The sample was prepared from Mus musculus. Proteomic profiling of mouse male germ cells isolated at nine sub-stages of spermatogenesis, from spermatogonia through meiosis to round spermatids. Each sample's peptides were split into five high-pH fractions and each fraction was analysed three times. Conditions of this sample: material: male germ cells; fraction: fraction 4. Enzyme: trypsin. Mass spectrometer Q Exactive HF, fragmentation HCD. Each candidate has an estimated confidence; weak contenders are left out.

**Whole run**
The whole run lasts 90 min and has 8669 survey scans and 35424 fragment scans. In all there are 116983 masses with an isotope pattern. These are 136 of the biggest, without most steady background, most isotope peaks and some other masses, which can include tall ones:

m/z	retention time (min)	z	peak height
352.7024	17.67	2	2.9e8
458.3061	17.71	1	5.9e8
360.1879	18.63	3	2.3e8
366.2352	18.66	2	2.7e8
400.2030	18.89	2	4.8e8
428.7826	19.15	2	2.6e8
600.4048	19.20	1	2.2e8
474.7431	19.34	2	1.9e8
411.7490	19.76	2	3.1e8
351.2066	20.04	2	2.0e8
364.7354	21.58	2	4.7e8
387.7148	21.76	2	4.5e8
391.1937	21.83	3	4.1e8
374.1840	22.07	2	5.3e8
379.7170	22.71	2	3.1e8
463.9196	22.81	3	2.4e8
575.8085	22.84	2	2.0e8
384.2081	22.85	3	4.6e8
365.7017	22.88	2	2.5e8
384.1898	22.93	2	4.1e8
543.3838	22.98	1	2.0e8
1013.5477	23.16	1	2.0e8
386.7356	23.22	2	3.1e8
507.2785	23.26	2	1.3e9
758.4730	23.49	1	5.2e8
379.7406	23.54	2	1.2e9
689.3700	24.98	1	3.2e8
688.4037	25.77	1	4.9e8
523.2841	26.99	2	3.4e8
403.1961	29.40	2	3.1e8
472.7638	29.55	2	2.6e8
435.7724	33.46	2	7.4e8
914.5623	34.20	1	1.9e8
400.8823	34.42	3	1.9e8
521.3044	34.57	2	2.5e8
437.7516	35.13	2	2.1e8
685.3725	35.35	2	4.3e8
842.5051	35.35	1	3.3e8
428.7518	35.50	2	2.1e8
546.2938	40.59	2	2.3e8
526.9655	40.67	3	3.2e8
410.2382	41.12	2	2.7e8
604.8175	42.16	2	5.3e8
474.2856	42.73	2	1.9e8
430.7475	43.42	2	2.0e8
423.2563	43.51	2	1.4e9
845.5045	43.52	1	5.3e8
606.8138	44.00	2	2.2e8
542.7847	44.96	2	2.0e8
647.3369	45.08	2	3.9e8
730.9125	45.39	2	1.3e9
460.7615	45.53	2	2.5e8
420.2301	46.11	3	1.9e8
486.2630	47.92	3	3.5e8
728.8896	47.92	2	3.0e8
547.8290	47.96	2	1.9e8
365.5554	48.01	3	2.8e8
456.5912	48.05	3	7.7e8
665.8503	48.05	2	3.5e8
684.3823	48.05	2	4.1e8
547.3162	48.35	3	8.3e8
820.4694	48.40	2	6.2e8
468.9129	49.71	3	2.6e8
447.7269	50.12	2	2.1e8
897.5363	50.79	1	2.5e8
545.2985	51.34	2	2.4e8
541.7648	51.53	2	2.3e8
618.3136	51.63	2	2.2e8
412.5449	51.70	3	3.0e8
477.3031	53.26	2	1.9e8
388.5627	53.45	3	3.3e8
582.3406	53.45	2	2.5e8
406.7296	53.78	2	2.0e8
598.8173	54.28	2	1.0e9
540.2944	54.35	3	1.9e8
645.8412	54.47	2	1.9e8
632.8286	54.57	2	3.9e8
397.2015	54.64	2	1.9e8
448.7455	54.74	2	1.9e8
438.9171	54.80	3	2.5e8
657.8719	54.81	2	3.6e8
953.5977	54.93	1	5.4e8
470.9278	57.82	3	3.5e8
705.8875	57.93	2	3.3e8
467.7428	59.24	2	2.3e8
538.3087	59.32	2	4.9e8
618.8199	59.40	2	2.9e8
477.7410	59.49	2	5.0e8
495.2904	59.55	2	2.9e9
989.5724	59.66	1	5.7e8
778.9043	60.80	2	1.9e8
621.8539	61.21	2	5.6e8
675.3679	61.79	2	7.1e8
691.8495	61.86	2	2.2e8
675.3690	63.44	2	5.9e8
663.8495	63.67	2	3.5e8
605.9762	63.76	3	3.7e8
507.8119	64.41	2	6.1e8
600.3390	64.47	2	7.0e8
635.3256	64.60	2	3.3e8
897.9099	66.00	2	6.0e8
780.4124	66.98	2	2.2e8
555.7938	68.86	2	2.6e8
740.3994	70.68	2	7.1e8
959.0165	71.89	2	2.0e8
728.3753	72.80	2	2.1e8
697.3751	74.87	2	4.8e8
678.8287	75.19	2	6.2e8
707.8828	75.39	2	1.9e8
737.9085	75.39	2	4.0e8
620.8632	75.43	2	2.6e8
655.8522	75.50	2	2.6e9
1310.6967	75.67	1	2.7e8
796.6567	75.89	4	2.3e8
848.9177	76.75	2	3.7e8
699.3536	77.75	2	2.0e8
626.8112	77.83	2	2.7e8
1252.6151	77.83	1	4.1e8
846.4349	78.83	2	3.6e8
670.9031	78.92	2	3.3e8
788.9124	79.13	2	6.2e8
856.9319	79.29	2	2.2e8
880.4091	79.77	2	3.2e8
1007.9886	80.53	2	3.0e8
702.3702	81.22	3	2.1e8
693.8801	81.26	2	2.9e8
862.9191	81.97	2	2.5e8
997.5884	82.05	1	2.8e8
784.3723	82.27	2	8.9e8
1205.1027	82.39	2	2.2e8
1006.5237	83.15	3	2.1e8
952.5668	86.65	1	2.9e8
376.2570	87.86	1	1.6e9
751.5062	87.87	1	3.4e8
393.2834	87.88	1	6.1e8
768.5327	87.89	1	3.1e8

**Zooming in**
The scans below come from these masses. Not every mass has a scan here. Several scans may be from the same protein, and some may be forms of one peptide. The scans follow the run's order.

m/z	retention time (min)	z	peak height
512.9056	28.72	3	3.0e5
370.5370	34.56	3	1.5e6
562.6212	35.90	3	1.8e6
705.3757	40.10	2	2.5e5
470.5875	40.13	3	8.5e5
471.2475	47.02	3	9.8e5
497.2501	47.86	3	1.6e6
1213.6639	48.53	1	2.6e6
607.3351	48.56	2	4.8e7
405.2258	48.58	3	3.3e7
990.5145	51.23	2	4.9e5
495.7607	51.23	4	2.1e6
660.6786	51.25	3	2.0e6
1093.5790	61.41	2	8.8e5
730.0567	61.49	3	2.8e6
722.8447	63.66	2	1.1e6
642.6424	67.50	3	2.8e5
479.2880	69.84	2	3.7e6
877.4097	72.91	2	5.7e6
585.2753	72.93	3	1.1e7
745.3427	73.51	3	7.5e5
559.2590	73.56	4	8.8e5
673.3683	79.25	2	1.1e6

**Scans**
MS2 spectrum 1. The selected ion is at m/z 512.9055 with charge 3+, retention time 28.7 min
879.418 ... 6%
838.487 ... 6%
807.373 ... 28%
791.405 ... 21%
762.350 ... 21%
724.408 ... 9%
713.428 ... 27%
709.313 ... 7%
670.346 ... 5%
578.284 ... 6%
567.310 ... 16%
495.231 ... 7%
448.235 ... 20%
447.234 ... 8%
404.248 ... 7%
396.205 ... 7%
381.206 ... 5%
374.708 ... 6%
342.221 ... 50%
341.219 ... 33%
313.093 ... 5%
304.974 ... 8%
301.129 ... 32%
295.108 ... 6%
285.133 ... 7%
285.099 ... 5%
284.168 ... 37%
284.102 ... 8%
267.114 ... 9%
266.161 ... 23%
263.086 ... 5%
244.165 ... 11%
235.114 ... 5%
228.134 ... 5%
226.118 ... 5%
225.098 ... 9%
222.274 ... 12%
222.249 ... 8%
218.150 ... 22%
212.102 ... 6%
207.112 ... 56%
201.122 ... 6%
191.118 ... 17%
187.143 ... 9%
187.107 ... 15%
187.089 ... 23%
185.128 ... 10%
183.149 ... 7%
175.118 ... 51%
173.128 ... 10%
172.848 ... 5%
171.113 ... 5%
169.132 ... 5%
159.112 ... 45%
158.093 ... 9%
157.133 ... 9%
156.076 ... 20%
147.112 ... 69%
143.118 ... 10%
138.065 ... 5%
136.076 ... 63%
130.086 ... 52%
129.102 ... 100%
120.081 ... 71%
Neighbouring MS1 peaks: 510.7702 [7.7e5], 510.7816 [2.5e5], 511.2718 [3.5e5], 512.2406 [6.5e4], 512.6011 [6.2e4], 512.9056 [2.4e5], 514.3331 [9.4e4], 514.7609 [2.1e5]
Assignment: NKDHYGIMMYHK [near certain]
Identified fragments: {"129.102": "y1-H2O", "130.086": "y1-NH3", "136.076": "immonium Y", "147.112": "y1", "226.118": "b2-NH3", "266.161": "y2-H2O", "284.168": "y2", "447.234": "y3", "495.231": "b4", "709.313": "y5", "879.418": "y7"}

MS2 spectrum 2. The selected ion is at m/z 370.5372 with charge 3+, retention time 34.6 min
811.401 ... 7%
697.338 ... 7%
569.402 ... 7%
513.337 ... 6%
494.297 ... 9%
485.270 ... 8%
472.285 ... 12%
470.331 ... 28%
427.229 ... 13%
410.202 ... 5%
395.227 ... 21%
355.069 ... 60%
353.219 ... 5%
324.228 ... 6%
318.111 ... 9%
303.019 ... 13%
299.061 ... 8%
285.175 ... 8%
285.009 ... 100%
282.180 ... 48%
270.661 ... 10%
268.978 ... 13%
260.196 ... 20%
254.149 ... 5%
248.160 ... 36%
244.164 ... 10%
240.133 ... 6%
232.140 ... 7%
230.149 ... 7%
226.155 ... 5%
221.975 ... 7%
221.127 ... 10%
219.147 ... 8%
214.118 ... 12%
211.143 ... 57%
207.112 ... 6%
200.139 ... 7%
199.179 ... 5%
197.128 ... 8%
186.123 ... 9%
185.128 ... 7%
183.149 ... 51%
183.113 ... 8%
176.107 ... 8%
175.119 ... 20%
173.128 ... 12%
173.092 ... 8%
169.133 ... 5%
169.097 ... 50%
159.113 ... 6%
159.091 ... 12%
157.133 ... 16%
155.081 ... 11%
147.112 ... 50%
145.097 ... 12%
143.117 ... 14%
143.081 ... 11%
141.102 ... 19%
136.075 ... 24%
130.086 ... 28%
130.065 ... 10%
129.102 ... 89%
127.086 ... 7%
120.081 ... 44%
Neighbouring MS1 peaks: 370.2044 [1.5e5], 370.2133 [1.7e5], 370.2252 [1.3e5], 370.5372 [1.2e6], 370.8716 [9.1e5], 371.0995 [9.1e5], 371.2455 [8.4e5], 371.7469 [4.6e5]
Assignment: LGKDAMVFTK [near certain]
Identified fragments: {"120.081": "immonium F", "129.102": "y1-H2O", "130.086": "y1-NH3", "141.102": "b3-H2O^2", "143.117": "a2", "147.112": "y1", "230.149": "y2-H2O", "248.160": "y2", "282.180": "b3-NH3", "318.111": "internal DAM", "395.227": "y3", "485.270": "b5", "494.297": "y4", "811.401": "y7"}

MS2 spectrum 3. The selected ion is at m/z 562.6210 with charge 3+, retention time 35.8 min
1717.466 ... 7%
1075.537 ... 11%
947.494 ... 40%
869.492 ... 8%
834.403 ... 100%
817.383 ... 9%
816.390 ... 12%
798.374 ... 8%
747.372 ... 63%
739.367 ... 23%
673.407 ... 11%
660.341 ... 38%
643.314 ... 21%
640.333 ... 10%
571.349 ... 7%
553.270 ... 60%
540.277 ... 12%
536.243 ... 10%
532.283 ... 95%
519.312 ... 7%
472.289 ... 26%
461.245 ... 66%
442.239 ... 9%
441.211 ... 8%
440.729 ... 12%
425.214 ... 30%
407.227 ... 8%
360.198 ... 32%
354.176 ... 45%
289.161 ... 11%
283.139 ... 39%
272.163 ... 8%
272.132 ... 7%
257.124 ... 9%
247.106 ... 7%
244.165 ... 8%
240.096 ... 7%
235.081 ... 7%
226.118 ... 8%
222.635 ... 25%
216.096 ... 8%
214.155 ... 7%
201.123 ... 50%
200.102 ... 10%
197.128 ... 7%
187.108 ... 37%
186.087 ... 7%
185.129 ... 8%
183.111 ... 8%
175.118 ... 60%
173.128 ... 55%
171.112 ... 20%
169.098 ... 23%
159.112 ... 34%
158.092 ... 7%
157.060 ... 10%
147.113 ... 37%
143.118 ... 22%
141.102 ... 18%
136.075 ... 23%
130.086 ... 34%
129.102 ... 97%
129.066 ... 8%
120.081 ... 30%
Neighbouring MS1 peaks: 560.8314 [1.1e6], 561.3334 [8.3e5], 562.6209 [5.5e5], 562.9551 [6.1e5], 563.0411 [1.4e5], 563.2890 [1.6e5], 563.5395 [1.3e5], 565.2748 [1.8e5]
Assignment: VSPANAAQISSQATANR [near certain]
Identified fragments: {"158.092": "y1-NH3", "159.112": "a2", "169.098": "b2-H2O", "173.128": "internal IS-CO", "175.118": "y1", "183.111": "internal IS-H2O", "186.087": "internal AN", "187.108": "b2", "200.102": "internal AQ", "201.123": "internal IS", "216.096": "internal SQ", "257.124": "internal ANA", "272.132": "y2-NH3", "283.139": "internal PAN", "289.161": "y2", "354.176": "internal PANA", "360.198": "y3", "425.214": "internal PANAA", "461.245": "y4", "532.283": "y5", "540.277": "b6", "553.270": "internal PANAAQ", "643.314": "y6-NH3", "660.341": "y6", "739.367": "b8", "747.372": "y7", "816.390": "y8-H2O", "817.383": "y8-NH3", "834.403": "y8", "947.494": "y9", "1075.537": "y10"}

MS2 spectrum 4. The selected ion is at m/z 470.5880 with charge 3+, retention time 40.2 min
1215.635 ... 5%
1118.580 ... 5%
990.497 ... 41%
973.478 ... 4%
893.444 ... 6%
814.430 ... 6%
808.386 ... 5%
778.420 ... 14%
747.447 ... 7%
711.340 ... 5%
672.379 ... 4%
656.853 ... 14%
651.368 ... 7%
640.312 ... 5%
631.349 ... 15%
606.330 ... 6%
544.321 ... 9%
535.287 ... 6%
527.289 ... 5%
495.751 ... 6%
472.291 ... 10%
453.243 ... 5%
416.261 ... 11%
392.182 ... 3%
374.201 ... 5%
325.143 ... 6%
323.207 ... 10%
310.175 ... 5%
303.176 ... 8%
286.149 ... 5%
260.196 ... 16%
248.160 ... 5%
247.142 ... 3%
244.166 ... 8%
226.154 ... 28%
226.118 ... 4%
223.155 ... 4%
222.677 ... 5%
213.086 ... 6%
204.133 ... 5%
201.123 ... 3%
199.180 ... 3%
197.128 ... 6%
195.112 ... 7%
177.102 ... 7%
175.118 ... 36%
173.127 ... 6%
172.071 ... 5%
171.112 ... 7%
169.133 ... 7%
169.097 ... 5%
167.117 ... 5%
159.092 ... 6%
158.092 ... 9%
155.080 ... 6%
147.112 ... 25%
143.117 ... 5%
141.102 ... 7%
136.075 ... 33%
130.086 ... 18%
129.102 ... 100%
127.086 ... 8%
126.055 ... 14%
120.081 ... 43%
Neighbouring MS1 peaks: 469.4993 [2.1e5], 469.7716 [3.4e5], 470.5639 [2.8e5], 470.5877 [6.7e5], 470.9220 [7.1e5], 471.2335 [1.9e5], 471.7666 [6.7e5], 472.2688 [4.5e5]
Assignment: PPPKPDFSQLQR [near certain]
Identified fragments: {"120.081": "immonium F", "158.092": "y1-NH3", "167.117": "a2", "175.118": "y1", "177.102": "b2-H2O", "195.112": "b2", "286.149": "y2-NH3", "303.176": "y2", "323.207": "internal PPK", "416.261": "y3", "495.751": "y8^2", "527.289": "y4-NH3", "535.287": "internal PPKPD", "544.321": "y4", "631.349": "y5", "656.853": "y11^2", "778.420": "y6", "893.444": "y7", "973.478": "y8-NH3", "990.497": "y8", "1118.580": "y9", "1215.635": "y10"}

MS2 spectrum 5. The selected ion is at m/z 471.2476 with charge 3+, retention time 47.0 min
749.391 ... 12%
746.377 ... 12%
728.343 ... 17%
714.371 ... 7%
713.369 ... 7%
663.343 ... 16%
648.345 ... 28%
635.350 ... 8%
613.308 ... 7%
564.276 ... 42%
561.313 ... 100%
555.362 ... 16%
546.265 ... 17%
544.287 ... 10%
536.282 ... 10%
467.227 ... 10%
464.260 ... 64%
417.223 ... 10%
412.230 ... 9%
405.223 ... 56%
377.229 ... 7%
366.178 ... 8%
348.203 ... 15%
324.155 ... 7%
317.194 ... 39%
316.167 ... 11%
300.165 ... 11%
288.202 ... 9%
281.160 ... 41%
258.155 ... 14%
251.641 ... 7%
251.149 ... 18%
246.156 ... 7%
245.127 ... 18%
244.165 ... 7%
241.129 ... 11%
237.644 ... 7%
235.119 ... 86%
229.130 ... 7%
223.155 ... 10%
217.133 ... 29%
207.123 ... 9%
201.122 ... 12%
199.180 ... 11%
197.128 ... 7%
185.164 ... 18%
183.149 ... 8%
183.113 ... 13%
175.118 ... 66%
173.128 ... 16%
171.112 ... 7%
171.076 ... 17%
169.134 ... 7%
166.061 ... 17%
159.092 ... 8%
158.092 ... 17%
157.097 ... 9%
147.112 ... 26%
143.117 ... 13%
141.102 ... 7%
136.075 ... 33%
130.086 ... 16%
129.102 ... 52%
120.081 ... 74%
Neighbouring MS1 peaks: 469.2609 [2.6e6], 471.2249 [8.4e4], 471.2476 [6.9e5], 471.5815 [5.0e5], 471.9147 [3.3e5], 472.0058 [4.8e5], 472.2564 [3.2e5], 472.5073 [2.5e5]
Assignment: PHLSEVTSPFAAR [near certain]
Identified fragments: {"120.081": "immonium F", "158.092": "y1-NH3", "173.128": "internal LS-CO", "175.118": "y1", "183.113": "internal LS-H2O", "201.122": "internal LS", "207.123": "a2", "217.133": "internal PF-CO", "223.155": "internal HL-CO", "229.130": "y2-NH3", "235.119": "b2", "245.127": "internal PF", "246.156": "y2", "251.149": "internal HL", "281.160": "y5^2", "300.165": "y3-NH3", "316.167": "internal PFA", "317.194": "y3", "348.203": "b3", "417.223": "b4-H2O", "464.260": "y4", "467.227": "internal HLSE", "536.282": "a5", "544.287": "y5-NH3", "546.265": "b5-H2O", "561.313": "y5", "564.276": "b5", "635.350": "a6", "648.345": "y6", "663.343": "b6", "746.377": "b7-H2O", "749.391": "y7"}

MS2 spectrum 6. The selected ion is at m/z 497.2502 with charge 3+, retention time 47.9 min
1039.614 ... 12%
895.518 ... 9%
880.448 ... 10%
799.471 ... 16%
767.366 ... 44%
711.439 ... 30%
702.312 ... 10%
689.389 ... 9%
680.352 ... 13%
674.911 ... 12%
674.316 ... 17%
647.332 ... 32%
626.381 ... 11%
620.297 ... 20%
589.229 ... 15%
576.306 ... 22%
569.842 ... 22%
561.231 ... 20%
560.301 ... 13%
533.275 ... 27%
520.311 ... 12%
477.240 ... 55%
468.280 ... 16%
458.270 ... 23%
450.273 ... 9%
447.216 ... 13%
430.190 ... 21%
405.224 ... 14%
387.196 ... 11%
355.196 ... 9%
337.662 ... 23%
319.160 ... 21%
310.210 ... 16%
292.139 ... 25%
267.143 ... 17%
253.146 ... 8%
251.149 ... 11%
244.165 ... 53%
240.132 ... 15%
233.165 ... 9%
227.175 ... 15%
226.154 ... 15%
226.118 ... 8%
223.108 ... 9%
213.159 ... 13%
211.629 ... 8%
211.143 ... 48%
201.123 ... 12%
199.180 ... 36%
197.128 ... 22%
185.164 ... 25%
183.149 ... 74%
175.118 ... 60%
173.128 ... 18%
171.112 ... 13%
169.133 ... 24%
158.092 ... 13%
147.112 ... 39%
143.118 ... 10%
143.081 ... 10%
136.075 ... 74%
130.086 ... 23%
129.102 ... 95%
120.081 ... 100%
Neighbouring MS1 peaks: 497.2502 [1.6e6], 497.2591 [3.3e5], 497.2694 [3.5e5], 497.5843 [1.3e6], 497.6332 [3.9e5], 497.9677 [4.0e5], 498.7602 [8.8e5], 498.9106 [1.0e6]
Assignment: PGHLQFYSLQGDK [near certain]
Identified fragments: {"120.081": "immonium F", "129.102": "y1-H2O", "130.086": "y1-NH3", "136.075": "immonium Y", "147.112": "y1", "267.143": "b5^2", "292.139": "b3", "319.160": "y3", "405.224": "b4", "430.190": "y4-NH3", "447.216": "y4", "533.275": "b5", "560.301": "y5", "647.332": "y6", "680.352": "b6"}

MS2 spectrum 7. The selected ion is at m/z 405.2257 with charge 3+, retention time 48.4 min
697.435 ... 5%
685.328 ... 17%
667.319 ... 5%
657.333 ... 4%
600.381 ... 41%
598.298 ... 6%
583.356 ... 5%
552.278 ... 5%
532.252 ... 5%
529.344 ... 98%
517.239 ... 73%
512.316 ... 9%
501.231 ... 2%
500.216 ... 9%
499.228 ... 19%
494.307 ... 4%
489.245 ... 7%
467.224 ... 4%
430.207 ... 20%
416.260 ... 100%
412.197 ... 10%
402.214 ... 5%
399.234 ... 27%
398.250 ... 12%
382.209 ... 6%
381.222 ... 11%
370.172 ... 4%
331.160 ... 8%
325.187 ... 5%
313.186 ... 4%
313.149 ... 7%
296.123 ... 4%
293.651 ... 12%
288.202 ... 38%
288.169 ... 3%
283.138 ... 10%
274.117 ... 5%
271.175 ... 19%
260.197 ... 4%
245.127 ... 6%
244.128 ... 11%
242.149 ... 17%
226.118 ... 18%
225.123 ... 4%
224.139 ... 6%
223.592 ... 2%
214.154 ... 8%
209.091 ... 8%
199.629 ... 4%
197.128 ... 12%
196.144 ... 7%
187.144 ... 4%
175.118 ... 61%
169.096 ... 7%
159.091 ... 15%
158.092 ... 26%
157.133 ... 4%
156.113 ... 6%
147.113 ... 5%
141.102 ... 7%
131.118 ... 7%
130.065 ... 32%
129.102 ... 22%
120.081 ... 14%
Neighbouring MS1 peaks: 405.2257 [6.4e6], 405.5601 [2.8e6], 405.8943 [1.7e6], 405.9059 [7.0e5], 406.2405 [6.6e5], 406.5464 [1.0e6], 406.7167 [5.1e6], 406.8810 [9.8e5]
Assignment: DKWSPALQIR [near certain]
Identified fragments: {"141.102": "internal PA-CO", "158.092": "y1-NH3", "159.091": "immonium W", "169.096": "internal PA", "175.118": "y1", "214.154": "internal LQ-CO", "226.118": "b2-H2O", "242.149": "internal LQ", "244.128": "b2", "271.175": "y2-NH3", "274.117": "internal WS", "288.202": "y2", "313.186": "internal ALQ", "398.250": "y3-H2O", "399.234": "y3-NH3", "402.214": "a3", "412.197": "b3-H2O", "416.260": "y3", "430.207": "b3", "489.245": "a4", "499.228": "b4-H2O", "500.216": "b4-NH3", "512.316": "y4-NH3", "517.239": "b4", "529.344": "y4", "583.356": "y5-NH3", "600.381": "y5", "657.333": "a6", "667.319": "b6-H2O", "685.328": "b6", "697.435": "y6"}

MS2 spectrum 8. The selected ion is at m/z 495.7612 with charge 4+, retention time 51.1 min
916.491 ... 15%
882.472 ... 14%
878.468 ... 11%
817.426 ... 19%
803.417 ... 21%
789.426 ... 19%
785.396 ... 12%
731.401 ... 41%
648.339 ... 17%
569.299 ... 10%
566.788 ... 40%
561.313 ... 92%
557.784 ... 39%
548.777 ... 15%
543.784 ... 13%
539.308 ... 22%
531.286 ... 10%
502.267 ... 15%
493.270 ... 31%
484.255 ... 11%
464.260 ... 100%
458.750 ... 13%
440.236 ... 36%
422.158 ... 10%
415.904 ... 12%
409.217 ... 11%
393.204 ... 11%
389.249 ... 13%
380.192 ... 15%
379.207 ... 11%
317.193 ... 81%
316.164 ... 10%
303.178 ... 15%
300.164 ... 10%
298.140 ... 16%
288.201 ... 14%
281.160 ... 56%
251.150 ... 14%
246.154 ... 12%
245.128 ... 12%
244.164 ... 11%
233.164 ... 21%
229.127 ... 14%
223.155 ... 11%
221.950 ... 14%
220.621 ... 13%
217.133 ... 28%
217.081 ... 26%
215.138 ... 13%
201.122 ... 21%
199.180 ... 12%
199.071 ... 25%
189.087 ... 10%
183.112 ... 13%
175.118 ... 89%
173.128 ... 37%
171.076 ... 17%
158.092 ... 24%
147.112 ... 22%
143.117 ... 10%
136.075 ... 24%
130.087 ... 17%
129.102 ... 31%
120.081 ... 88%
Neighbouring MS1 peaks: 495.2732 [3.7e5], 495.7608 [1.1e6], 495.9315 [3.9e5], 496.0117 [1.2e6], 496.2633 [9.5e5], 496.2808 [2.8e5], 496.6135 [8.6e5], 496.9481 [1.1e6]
Against scan 5, the neutral mass is about 568.29 Da heavier. The peaks in common include that scan's y1, y2, y3, y4, y5, y5^2 and y6. Shifted by that mass: that scan's b2 to 803.417 (b7 here), b3 to 916.491 (b8 here).
Assignment: ESVPRPHLSEVTSPFAAR [near certain]
Identified fragments: {"120.081": "immonium F", "158.092": "y1-NH3", "173.128": "internal LS-CO", "175.118": "y1", "183.112": "internal LS-H2O", "189.087": "a2", "199.071": "b2-H2O", "201.122": "internal LS", "217.081": "b2", "217.133": "internal PF-CO", "223.155": "internal HL-CO", "229.127": "y2-NH3", "245.128": "internal PF", "246.154": "y2", "251.150": "internal HL", "281.160": "y5^2", "298.140": "b3-H2O", "300.164": "y3-NH3", "316.164": "y6-NH3^2", "317.193": "y3", "393.204": "b7-H2O^2", "458.750": "b8^2", "464.260": "y4", "493.270": "b9-H2O^2", "502.267": "b9^2", "557.784": "b10-H2O^2", "561.313": "y5", "566.788": "b10^2", "569.299": "b5", "648.339": "y6", "785.396": "b7-H2O", "803.417": "b7", "882.472": "y16^2", "916.491": "b8"}

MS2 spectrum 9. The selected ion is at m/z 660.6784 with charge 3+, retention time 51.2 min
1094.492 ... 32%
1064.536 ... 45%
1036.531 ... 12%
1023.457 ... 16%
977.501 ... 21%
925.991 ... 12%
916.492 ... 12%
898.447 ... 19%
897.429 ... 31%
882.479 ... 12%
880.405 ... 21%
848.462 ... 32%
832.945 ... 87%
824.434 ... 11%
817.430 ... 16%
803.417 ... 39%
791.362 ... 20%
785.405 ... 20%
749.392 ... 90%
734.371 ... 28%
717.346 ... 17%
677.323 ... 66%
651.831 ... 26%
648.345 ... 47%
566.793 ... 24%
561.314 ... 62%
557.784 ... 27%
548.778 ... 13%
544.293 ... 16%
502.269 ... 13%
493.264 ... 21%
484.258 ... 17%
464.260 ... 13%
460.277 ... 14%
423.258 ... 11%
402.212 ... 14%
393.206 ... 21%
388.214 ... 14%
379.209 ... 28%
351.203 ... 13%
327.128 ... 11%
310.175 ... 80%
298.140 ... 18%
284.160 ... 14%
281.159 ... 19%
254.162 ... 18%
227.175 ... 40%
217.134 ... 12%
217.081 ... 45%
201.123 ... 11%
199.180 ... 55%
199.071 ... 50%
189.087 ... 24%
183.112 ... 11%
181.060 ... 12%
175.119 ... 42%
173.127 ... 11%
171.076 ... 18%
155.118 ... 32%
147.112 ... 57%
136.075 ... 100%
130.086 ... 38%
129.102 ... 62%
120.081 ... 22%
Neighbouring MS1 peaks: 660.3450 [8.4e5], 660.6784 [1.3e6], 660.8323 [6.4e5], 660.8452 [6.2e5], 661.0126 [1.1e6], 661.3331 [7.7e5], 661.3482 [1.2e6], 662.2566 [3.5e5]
Same neutral mass as scan 8, in a different charge state and at about the same time. Recurring here: scan 8's b9^2, b10^2, y1, y4, y5, y5^2, y6 and y16^2.
Assignment: ESVPRPHLSEVTSPFAAR [near certain]
Identified fragments: {"120.081": "immonium F", "173.127": "internal LS-CO", "175.119": "y1", "183.112": "internal LS-H2O", "189.087": "a2", "199.071": "b2-H2O", "201.123": "internal LS", "217.081": "b2", "254.162": "internal PR", "281.159": "y5^2", "284.160": "internal SVP", "298.140": "b3-H2O", "393.206": "b7-H2O^2", "402.212": "b7^2", "464.260": "y4", "493.264": "b9-H2O^2", "502.269": "b9^2", "557.784": "b10-H2O^2", "561.314": "y5", "566.793": "b10^2", "648.345": "y6", "749.392": "y7", "785.405": "b7-H2O", "803.417": "b7", "824.434": "y15-NH3^2", "832.945": "y15^2", "848.462": "y8", "882.479": "y16^2", "916.492": "b8", "925.991": "y17^2", "977.501": "y9", "1064.536": "y10"}

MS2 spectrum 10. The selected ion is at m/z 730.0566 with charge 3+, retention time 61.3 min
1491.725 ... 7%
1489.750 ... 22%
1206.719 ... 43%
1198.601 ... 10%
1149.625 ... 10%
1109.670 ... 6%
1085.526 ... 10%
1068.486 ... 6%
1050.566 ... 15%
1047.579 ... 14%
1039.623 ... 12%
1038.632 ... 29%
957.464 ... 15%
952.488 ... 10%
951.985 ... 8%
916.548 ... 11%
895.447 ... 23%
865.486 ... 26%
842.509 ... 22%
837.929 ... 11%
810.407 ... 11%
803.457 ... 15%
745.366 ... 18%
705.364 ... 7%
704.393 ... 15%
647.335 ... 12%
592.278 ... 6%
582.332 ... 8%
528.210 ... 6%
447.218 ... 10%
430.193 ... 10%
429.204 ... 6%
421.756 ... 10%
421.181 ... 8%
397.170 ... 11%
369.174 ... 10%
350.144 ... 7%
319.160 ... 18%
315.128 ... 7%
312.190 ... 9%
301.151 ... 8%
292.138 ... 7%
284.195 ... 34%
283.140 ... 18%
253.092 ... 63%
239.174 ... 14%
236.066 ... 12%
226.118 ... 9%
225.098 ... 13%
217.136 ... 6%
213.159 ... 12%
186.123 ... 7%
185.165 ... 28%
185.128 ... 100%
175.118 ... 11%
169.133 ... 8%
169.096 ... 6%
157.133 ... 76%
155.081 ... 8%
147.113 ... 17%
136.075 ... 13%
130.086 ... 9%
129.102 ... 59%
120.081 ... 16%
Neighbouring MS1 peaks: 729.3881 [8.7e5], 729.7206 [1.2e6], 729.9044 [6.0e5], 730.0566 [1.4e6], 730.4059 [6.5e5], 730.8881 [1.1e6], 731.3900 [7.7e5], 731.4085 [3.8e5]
Assignment: ALVLN[Deamidated]GKPGHLQFYSLQGDK via the M+2 peak [very likely]
Identified fragments: {"120.081": "immonium F", "129.102": "y1-H2O", "130.086": "y1-NH3", "136.075": "immonium Y", "147.113": "y1", "155.081": "internal PG", "157.133": "a2", "185.128": "b2", "185.165": "internal LV-CO", "186.123": "internal GK", "213.159": "internal LV", "284.195": "b3", "292.138": "internal PGH", "301.151": "y3-H2O", "319.160": "y3", "429.204": "y4-H2O", "430.193": "y4-NH3", "447.218": "y4", "647.335": "y6", "745.366": "y13^2", "837.929": "y15^2", "895.447": "y16^2", "951.985": "y17^2", "952.488": "y17^2 M+1", "957.464": "y8", "1068.486": "y9-NH3", "1085.526": "y9", "1198.601": "y10", "1489.750": "y13"}

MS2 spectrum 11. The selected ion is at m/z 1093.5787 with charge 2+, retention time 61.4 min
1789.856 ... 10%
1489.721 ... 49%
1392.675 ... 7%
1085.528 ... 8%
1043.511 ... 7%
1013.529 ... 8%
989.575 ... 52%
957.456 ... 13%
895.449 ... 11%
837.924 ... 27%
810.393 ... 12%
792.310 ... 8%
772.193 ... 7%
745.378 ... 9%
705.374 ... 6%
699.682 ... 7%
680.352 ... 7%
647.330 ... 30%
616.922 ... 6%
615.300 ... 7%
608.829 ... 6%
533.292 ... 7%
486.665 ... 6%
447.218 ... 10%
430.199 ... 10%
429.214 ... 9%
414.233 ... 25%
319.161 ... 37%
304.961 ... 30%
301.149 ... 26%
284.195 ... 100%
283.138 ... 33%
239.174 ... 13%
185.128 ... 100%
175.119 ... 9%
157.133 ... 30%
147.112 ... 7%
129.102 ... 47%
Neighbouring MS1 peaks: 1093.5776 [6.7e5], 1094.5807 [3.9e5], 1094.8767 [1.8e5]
Compared with scan 6, the neutral mass is about 696.41 Da heavier. Shared peaks include scan 6's y1, y3, y4 and y6.
Assignment: ALVLN[Deamidated]GKPGHLQFYSLQGDK [very likely]
Identified fragments: {"129.102": "y1-H2O", "147.112": "y1", "157.133": "a2", "185.128": "b2", "284.195": "b3", "301.149": "y3-H2O", "319.161": "y3", "414.233": "internal LN[Deamidated]GK", "429.214": "y4-H2O", "430.199": "y4-NH3", "447.218": "y4", "647.330": "y6", "680.352": "internal PGHLQF", "745.378": "y13^2", "810.393": "y7", "837.924": "y15^2", "895.449": "y16^2", "957.456": "y8", "1085.528": "y9", "1392.675": "y12", "1489.721": "y13", "1789.856": "y16"}

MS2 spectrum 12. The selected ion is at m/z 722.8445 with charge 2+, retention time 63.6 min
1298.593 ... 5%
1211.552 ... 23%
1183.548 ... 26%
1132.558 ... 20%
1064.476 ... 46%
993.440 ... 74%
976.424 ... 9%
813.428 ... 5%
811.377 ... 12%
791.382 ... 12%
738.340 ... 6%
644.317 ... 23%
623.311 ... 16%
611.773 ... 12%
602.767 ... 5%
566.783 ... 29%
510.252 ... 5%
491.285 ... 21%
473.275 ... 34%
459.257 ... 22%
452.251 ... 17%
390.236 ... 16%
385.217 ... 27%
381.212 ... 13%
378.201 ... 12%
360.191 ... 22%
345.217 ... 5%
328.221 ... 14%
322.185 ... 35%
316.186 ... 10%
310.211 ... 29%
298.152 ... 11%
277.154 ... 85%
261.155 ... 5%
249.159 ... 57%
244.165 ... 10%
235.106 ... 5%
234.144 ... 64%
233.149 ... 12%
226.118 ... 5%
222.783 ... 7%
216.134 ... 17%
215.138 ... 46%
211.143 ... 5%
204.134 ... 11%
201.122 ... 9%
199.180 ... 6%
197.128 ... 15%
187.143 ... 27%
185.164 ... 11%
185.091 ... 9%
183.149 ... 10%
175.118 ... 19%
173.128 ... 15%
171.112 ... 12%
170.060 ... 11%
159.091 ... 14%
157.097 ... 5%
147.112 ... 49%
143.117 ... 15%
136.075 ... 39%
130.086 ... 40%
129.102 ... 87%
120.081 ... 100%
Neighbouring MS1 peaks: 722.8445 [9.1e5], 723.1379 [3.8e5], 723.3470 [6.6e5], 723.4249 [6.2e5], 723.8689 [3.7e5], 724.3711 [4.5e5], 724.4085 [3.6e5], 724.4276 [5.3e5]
Assignment: RLDQMFSDAFSK [near certain]
Identified fragments: {"120.081": "immonium F", "129.102": "y1-H2O", "130.086": "y1-NH3", "147.112": "y1", "216.134": "y2-H2O", "234.144": "y2", "381.212": "y3", "385.217": "b3", "452.251": "y4", "644.317": "b5", "791.382": "b6", "976.424": "b8-NH3", "993.440": "b8", "1064.476": "b9", "1183.548": "a10", "1211.552": "b10", "1298.593": "b11"}

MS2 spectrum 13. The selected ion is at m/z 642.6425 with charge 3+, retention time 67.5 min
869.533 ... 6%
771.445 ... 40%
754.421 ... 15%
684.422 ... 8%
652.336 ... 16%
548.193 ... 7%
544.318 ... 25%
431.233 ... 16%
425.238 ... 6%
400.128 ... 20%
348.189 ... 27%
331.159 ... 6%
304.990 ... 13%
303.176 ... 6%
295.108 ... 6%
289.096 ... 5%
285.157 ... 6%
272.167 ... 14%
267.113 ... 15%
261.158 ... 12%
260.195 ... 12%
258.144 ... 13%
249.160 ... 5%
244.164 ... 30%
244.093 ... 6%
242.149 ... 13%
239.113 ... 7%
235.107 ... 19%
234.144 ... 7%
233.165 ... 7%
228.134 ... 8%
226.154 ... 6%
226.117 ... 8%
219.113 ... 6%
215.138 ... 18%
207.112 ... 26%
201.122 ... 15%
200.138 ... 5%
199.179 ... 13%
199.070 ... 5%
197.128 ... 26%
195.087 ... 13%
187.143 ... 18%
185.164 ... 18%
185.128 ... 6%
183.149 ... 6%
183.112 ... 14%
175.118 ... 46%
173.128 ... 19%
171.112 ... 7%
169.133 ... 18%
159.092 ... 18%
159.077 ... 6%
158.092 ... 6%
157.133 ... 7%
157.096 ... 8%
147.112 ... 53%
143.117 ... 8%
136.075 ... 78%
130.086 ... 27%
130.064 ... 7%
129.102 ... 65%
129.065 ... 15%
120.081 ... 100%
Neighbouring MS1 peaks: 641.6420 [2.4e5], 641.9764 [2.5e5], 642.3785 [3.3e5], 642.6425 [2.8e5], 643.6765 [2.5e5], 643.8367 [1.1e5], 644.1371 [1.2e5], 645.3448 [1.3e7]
Assignment: QC[Carbamidomethyl]QMFTDQIQVLQQR via the M+3 peak [very likely] / QC[Carbamidomethyl]QMFTDQ[Deamidated]IQVLQQR via the M+2 peak [long shot]
The extra dalton could be deamidation or an isotope peak.
Identified fragments for the leading candidate: {"120.081": "immonium F", "158.092": "y1-NH3", "175.118": "y1", "289.096": "b2", "303.176": "y2", "400.128": "b3-NH3", "431.233": "y3", "544.318": "y4", "548.193": "b4", "754.421": "y6-NH3", "771.445": "y6"}

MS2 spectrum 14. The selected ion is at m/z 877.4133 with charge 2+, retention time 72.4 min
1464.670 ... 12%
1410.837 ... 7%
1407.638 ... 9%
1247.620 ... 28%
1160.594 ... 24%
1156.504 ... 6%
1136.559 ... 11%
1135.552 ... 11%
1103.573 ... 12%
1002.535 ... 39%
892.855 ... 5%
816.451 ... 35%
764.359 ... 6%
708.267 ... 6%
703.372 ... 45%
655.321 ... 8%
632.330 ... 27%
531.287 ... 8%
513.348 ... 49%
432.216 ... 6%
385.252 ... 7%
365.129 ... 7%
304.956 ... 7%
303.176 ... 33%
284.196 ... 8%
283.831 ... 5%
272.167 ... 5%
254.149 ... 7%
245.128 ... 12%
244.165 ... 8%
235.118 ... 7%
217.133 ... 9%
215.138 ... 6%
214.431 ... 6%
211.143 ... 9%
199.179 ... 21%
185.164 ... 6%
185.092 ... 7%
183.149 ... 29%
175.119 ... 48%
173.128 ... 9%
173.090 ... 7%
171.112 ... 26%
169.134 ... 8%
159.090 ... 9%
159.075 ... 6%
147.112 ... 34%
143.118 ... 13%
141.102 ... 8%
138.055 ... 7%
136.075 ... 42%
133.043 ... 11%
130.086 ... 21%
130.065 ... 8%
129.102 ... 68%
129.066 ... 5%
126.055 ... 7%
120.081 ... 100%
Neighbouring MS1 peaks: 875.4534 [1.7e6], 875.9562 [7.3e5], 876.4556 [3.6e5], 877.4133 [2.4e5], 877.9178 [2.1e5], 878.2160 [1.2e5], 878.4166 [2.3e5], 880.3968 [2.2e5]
Assignment: AAFGC[Carbamidomethyl]SGTWLATVEQR [near certain]
Identified fragments: {"120.081": "immonium F", "133.043": "immonium C(cam)", "159.075": "internal GT", "159.090": "immonium W", "173.090": "internal AT", "175.119": "y1", "303.176": "y2", "432.216": "y3", "531.287": "y4", "632.330": "y5", "703.372": "y6", "816.451": "y7", "1002.535": "y8", "1103.573": "y9", "1160.594": "y10", "1247.620": "y11", "1407.638": "y12", "1464.670": "y13"}

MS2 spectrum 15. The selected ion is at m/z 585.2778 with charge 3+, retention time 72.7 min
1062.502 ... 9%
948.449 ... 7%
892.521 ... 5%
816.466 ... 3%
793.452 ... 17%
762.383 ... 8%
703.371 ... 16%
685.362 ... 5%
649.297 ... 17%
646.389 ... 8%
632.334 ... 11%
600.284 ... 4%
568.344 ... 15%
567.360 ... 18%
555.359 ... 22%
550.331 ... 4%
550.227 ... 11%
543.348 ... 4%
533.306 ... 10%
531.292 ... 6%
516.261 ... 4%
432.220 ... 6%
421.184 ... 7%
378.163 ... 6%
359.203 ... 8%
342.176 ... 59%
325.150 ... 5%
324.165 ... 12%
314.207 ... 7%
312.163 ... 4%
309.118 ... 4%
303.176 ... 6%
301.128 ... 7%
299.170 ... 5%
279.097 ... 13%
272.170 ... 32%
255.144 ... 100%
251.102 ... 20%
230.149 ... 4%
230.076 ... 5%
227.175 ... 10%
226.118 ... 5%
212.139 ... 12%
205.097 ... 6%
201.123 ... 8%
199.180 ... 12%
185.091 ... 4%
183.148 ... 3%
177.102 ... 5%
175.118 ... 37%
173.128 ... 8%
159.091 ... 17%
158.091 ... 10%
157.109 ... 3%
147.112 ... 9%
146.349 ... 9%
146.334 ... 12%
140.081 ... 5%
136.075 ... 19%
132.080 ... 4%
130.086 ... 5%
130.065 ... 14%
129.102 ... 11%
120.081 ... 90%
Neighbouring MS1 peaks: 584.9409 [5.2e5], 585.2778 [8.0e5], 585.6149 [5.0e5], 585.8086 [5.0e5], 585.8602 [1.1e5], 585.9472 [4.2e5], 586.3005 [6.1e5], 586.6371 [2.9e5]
Same neutral mass as scan 14, in a different charge state and at about the same time. Shared peaks include that scan's y1, y2, y3, y4, y5 and y6.
Assignment: AAFGC[Carbamidomethyl]SGTWLATVEQR [very likely]
Identified fragments: {"120.081": "immonium F", "157.109": "y1-H2O", "158.091": "y1-NH3", "159.091": "immonium W", "175.118": "y1", "303.176": "y2", "432.220": "y3", "531.292": "y4", "632.334": "y5", "685.362": "y6-H2O", "703.371": "y6"}

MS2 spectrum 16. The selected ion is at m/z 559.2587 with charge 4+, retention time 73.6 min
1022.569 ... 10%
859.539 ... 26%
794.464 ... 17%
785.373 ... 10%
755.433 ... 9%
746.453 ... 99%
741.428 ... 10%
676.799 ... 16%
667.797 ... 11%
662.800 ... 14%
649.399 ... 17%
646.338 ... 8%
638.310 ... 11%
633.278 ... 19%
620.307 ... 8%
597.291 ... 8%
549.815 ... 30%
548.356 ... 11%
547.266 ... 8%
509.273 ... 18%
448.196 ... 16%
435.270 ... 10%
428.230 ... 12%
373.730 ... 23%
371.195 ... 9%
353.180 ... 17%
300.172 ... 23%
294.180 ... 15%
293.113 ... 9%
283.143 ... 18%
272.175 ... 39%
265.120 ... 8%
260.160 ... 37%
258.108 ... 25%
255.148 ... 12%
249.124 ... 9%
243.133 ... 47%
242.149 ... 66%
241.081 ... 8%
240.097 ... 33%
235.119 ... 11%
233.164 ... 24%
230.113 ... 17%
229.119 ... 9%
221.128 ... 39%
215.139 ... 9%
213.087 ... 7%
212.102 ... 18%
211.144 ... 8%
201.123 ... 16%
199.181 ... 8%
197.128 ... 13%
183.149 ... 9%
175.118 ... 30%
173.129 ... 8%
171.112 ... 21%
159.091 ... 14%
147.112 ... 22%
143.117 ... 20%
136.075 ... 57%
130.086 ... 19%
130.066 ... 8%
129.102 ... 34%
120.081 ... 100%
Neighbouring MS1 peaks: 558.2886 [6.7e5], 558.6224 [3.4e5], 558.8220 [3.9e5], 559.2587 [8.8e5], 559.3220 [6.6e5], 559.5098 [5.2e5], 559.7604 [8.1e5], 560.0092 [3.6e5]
Assignment: YFHVVIAGPQDSPFEGGTFK plus a calcium ion in place of two protons (+37.947 Da), site not determined [very likely]
Identified fragments: {"120.081": "immonium F", "129.102": "y1-H2O", "130.086": "y1-NH3", "136.075": "immonium Y", "147.112": "y1", "242.149": "internal IAG", "283.143": "a2", "294.180": "y2", "448.196": "b3", "509.273": "y5", "547.266": "b4", "620.307": "y6-H2O", "633.278": "b11^2", "638.310": "y6", "646.338": "b5", "667.797": "b12-H2O^2", "676.799": "b12^2", "785.373": "y7"}

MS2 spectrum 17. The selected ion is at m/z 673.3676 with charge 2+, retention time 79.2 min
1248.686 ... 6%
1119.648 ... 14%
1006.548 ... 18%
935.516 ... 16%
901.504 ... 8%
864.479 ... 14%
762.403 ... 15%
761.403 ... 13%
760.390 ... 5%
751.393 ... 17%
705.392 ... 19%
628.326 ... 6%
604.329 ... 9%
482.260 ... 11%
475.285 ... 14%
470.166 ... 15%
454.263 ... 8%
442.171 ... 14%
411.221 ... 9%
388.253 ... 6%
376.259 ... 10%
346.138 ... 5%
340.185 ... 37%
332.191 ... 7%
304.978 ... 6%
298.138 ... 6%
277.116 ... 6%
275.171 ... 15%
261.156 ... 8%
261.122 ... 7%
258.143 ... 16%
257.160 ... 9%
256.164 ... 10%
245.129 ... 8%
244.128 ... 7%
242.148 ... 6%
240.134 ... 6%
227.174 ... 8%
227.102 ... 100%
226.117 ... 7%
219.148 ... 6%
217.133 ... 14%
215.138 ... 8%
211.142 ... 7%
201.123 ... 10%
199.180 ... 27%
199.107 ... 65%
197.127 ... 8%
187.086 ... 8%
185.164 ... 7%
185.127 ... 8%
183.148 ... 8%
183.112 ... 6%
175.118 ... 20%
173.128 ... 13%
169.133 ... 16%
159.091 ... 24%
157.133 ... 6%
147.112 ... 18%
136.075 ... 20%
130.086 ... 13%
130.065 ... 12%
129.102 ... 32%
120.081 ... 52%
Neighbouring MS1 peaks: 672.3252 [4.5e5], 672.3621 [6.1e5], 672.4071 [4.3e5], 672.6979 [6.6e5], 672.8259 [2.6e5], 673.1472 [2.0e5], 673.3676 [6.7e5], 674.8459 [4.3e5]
Assignment: PELAAIFESIQK [near certain]
Identified fragments: {"120.081": "immonium F", "129.102": "y1-H2O", "130.086": "y1-NH3", "147.112": "y1", "157.133": "internal LA-CO", "173.128": "internal SI-CO", "183.112": "internal SI-H2O", "185.127": "internal LA", "199.107": "a2", "201.123": "internal SI", "227.102": "b2", "242.148": "internal IQ", "256.164": "internal LAA", "257.160": "y2-H2O", "258.143": "y2-NH3", "261.156": "internal IF", "275.171": "y2", "277.116": "internal FE", "340.185": "b3", "388.253": "y3", "411.221": "b4", "454.263": "a5", "475.285": "y4", "482.260": "b5", "604.329": "y5", "751.393": "y6", "864.479": "y7", "935.516": "y8", "1006.548": "y9", "1119.648": "y10", "1248.686": "y11"}

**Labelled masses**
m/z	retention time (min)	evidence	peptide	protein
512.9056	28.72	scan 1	NKDHYGIMMYHK	Morc3
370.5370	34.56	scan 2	LGKDAMVFTK	Morc3
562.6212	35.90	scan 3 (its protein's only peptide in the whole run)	VSPANAAQISSQATANR	Kctd18 (rests on one peptide)
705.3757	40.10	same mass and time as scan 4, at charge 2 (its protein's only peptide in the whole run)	PPPKPDFSQLQR	Asf1b (rests on one peptide)
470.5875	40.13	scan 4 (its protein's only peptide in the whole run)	PPPKPDFSQLQR	Asf1b (rests on one peptide)
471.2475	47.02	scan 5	PHLSEVTSPFAAR	Morc3
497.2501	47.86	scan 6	PGHLQFYSLQGDK	Wdr75
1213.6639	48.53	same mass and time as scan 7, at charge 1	DKWSPALQIR	Ube2n
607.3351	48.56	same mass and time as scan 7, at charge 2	DKWSPALQIR	Ube2n
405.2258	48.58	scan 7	DKWSPALQIR	Ube2n
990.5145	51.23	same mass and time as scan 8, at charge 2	ESVPRPHLSEVTSPFAAR	Morc3
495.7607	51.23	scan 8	ESVPRPHLSEVTSPFAAR	Morc3
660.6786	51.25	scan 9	ESVPRPHLSEVTSPFAAR	Morc3
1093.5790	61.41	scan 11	ALVLN[Deamidated]GKPGHLQFYSLQGDK	Wdr75
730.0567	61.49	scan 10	ALVLN[Deamidated]GKPGHLQFYSLQGDK via the M+2 peak	Wdr75
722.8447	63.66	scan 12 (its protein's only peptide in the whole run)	RLDQMFSDAFSK	Tube1 (rests on one peptide)
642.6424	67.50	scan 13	QC[Carbamidomethyl]QMFTDQIQVLQQR via the M+3 peak	Morc3
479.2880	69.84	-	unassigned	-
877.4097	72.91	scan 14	AAFGC[Carbamidomethyl]SGTWLATVEQR	Wdr75
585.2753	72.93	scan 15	AAFGC[Carbamidomethyl]SGTWLATVEQR	Wdr75
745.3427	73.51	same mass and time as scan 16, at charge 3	YFHVVIAGPQDSPFEGGTFK with a calcium ion in place of two protons (+37.947 Da) (unlocalised)	Ube2n
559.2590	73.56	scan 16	YFHVVIAGPQDSPFEGGTFK plus a calcium ion in place of two protons (+37.947 Da), site not determined	Ube2n
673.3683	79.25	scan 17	PELAAIFESIQK	Cand1

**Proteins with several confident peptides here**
- Scans 1, 2, 5, 8, 9 and 13: 5 peptides of MORC family CW-type zinc finger protein 3 (Morc3, F7BJB9). These scans cover residues 111-120, 309-320, 509-526 and 719-733 of its 942 residues.
- Scans 6, 10, 11, 14 and 15: 3 peptides of WD repeat-containing protein 75 (Wdr75, Q3U821). These scans cover residues 347-366 and 392-407 of its 830 residues.
- Scans 7 and 16: 2 peptides of Ubiquitin-conjugating enzyme E2 N (Ube2n, P61089). These scans cover residues 34-53 and 93-102 of its 152 residues.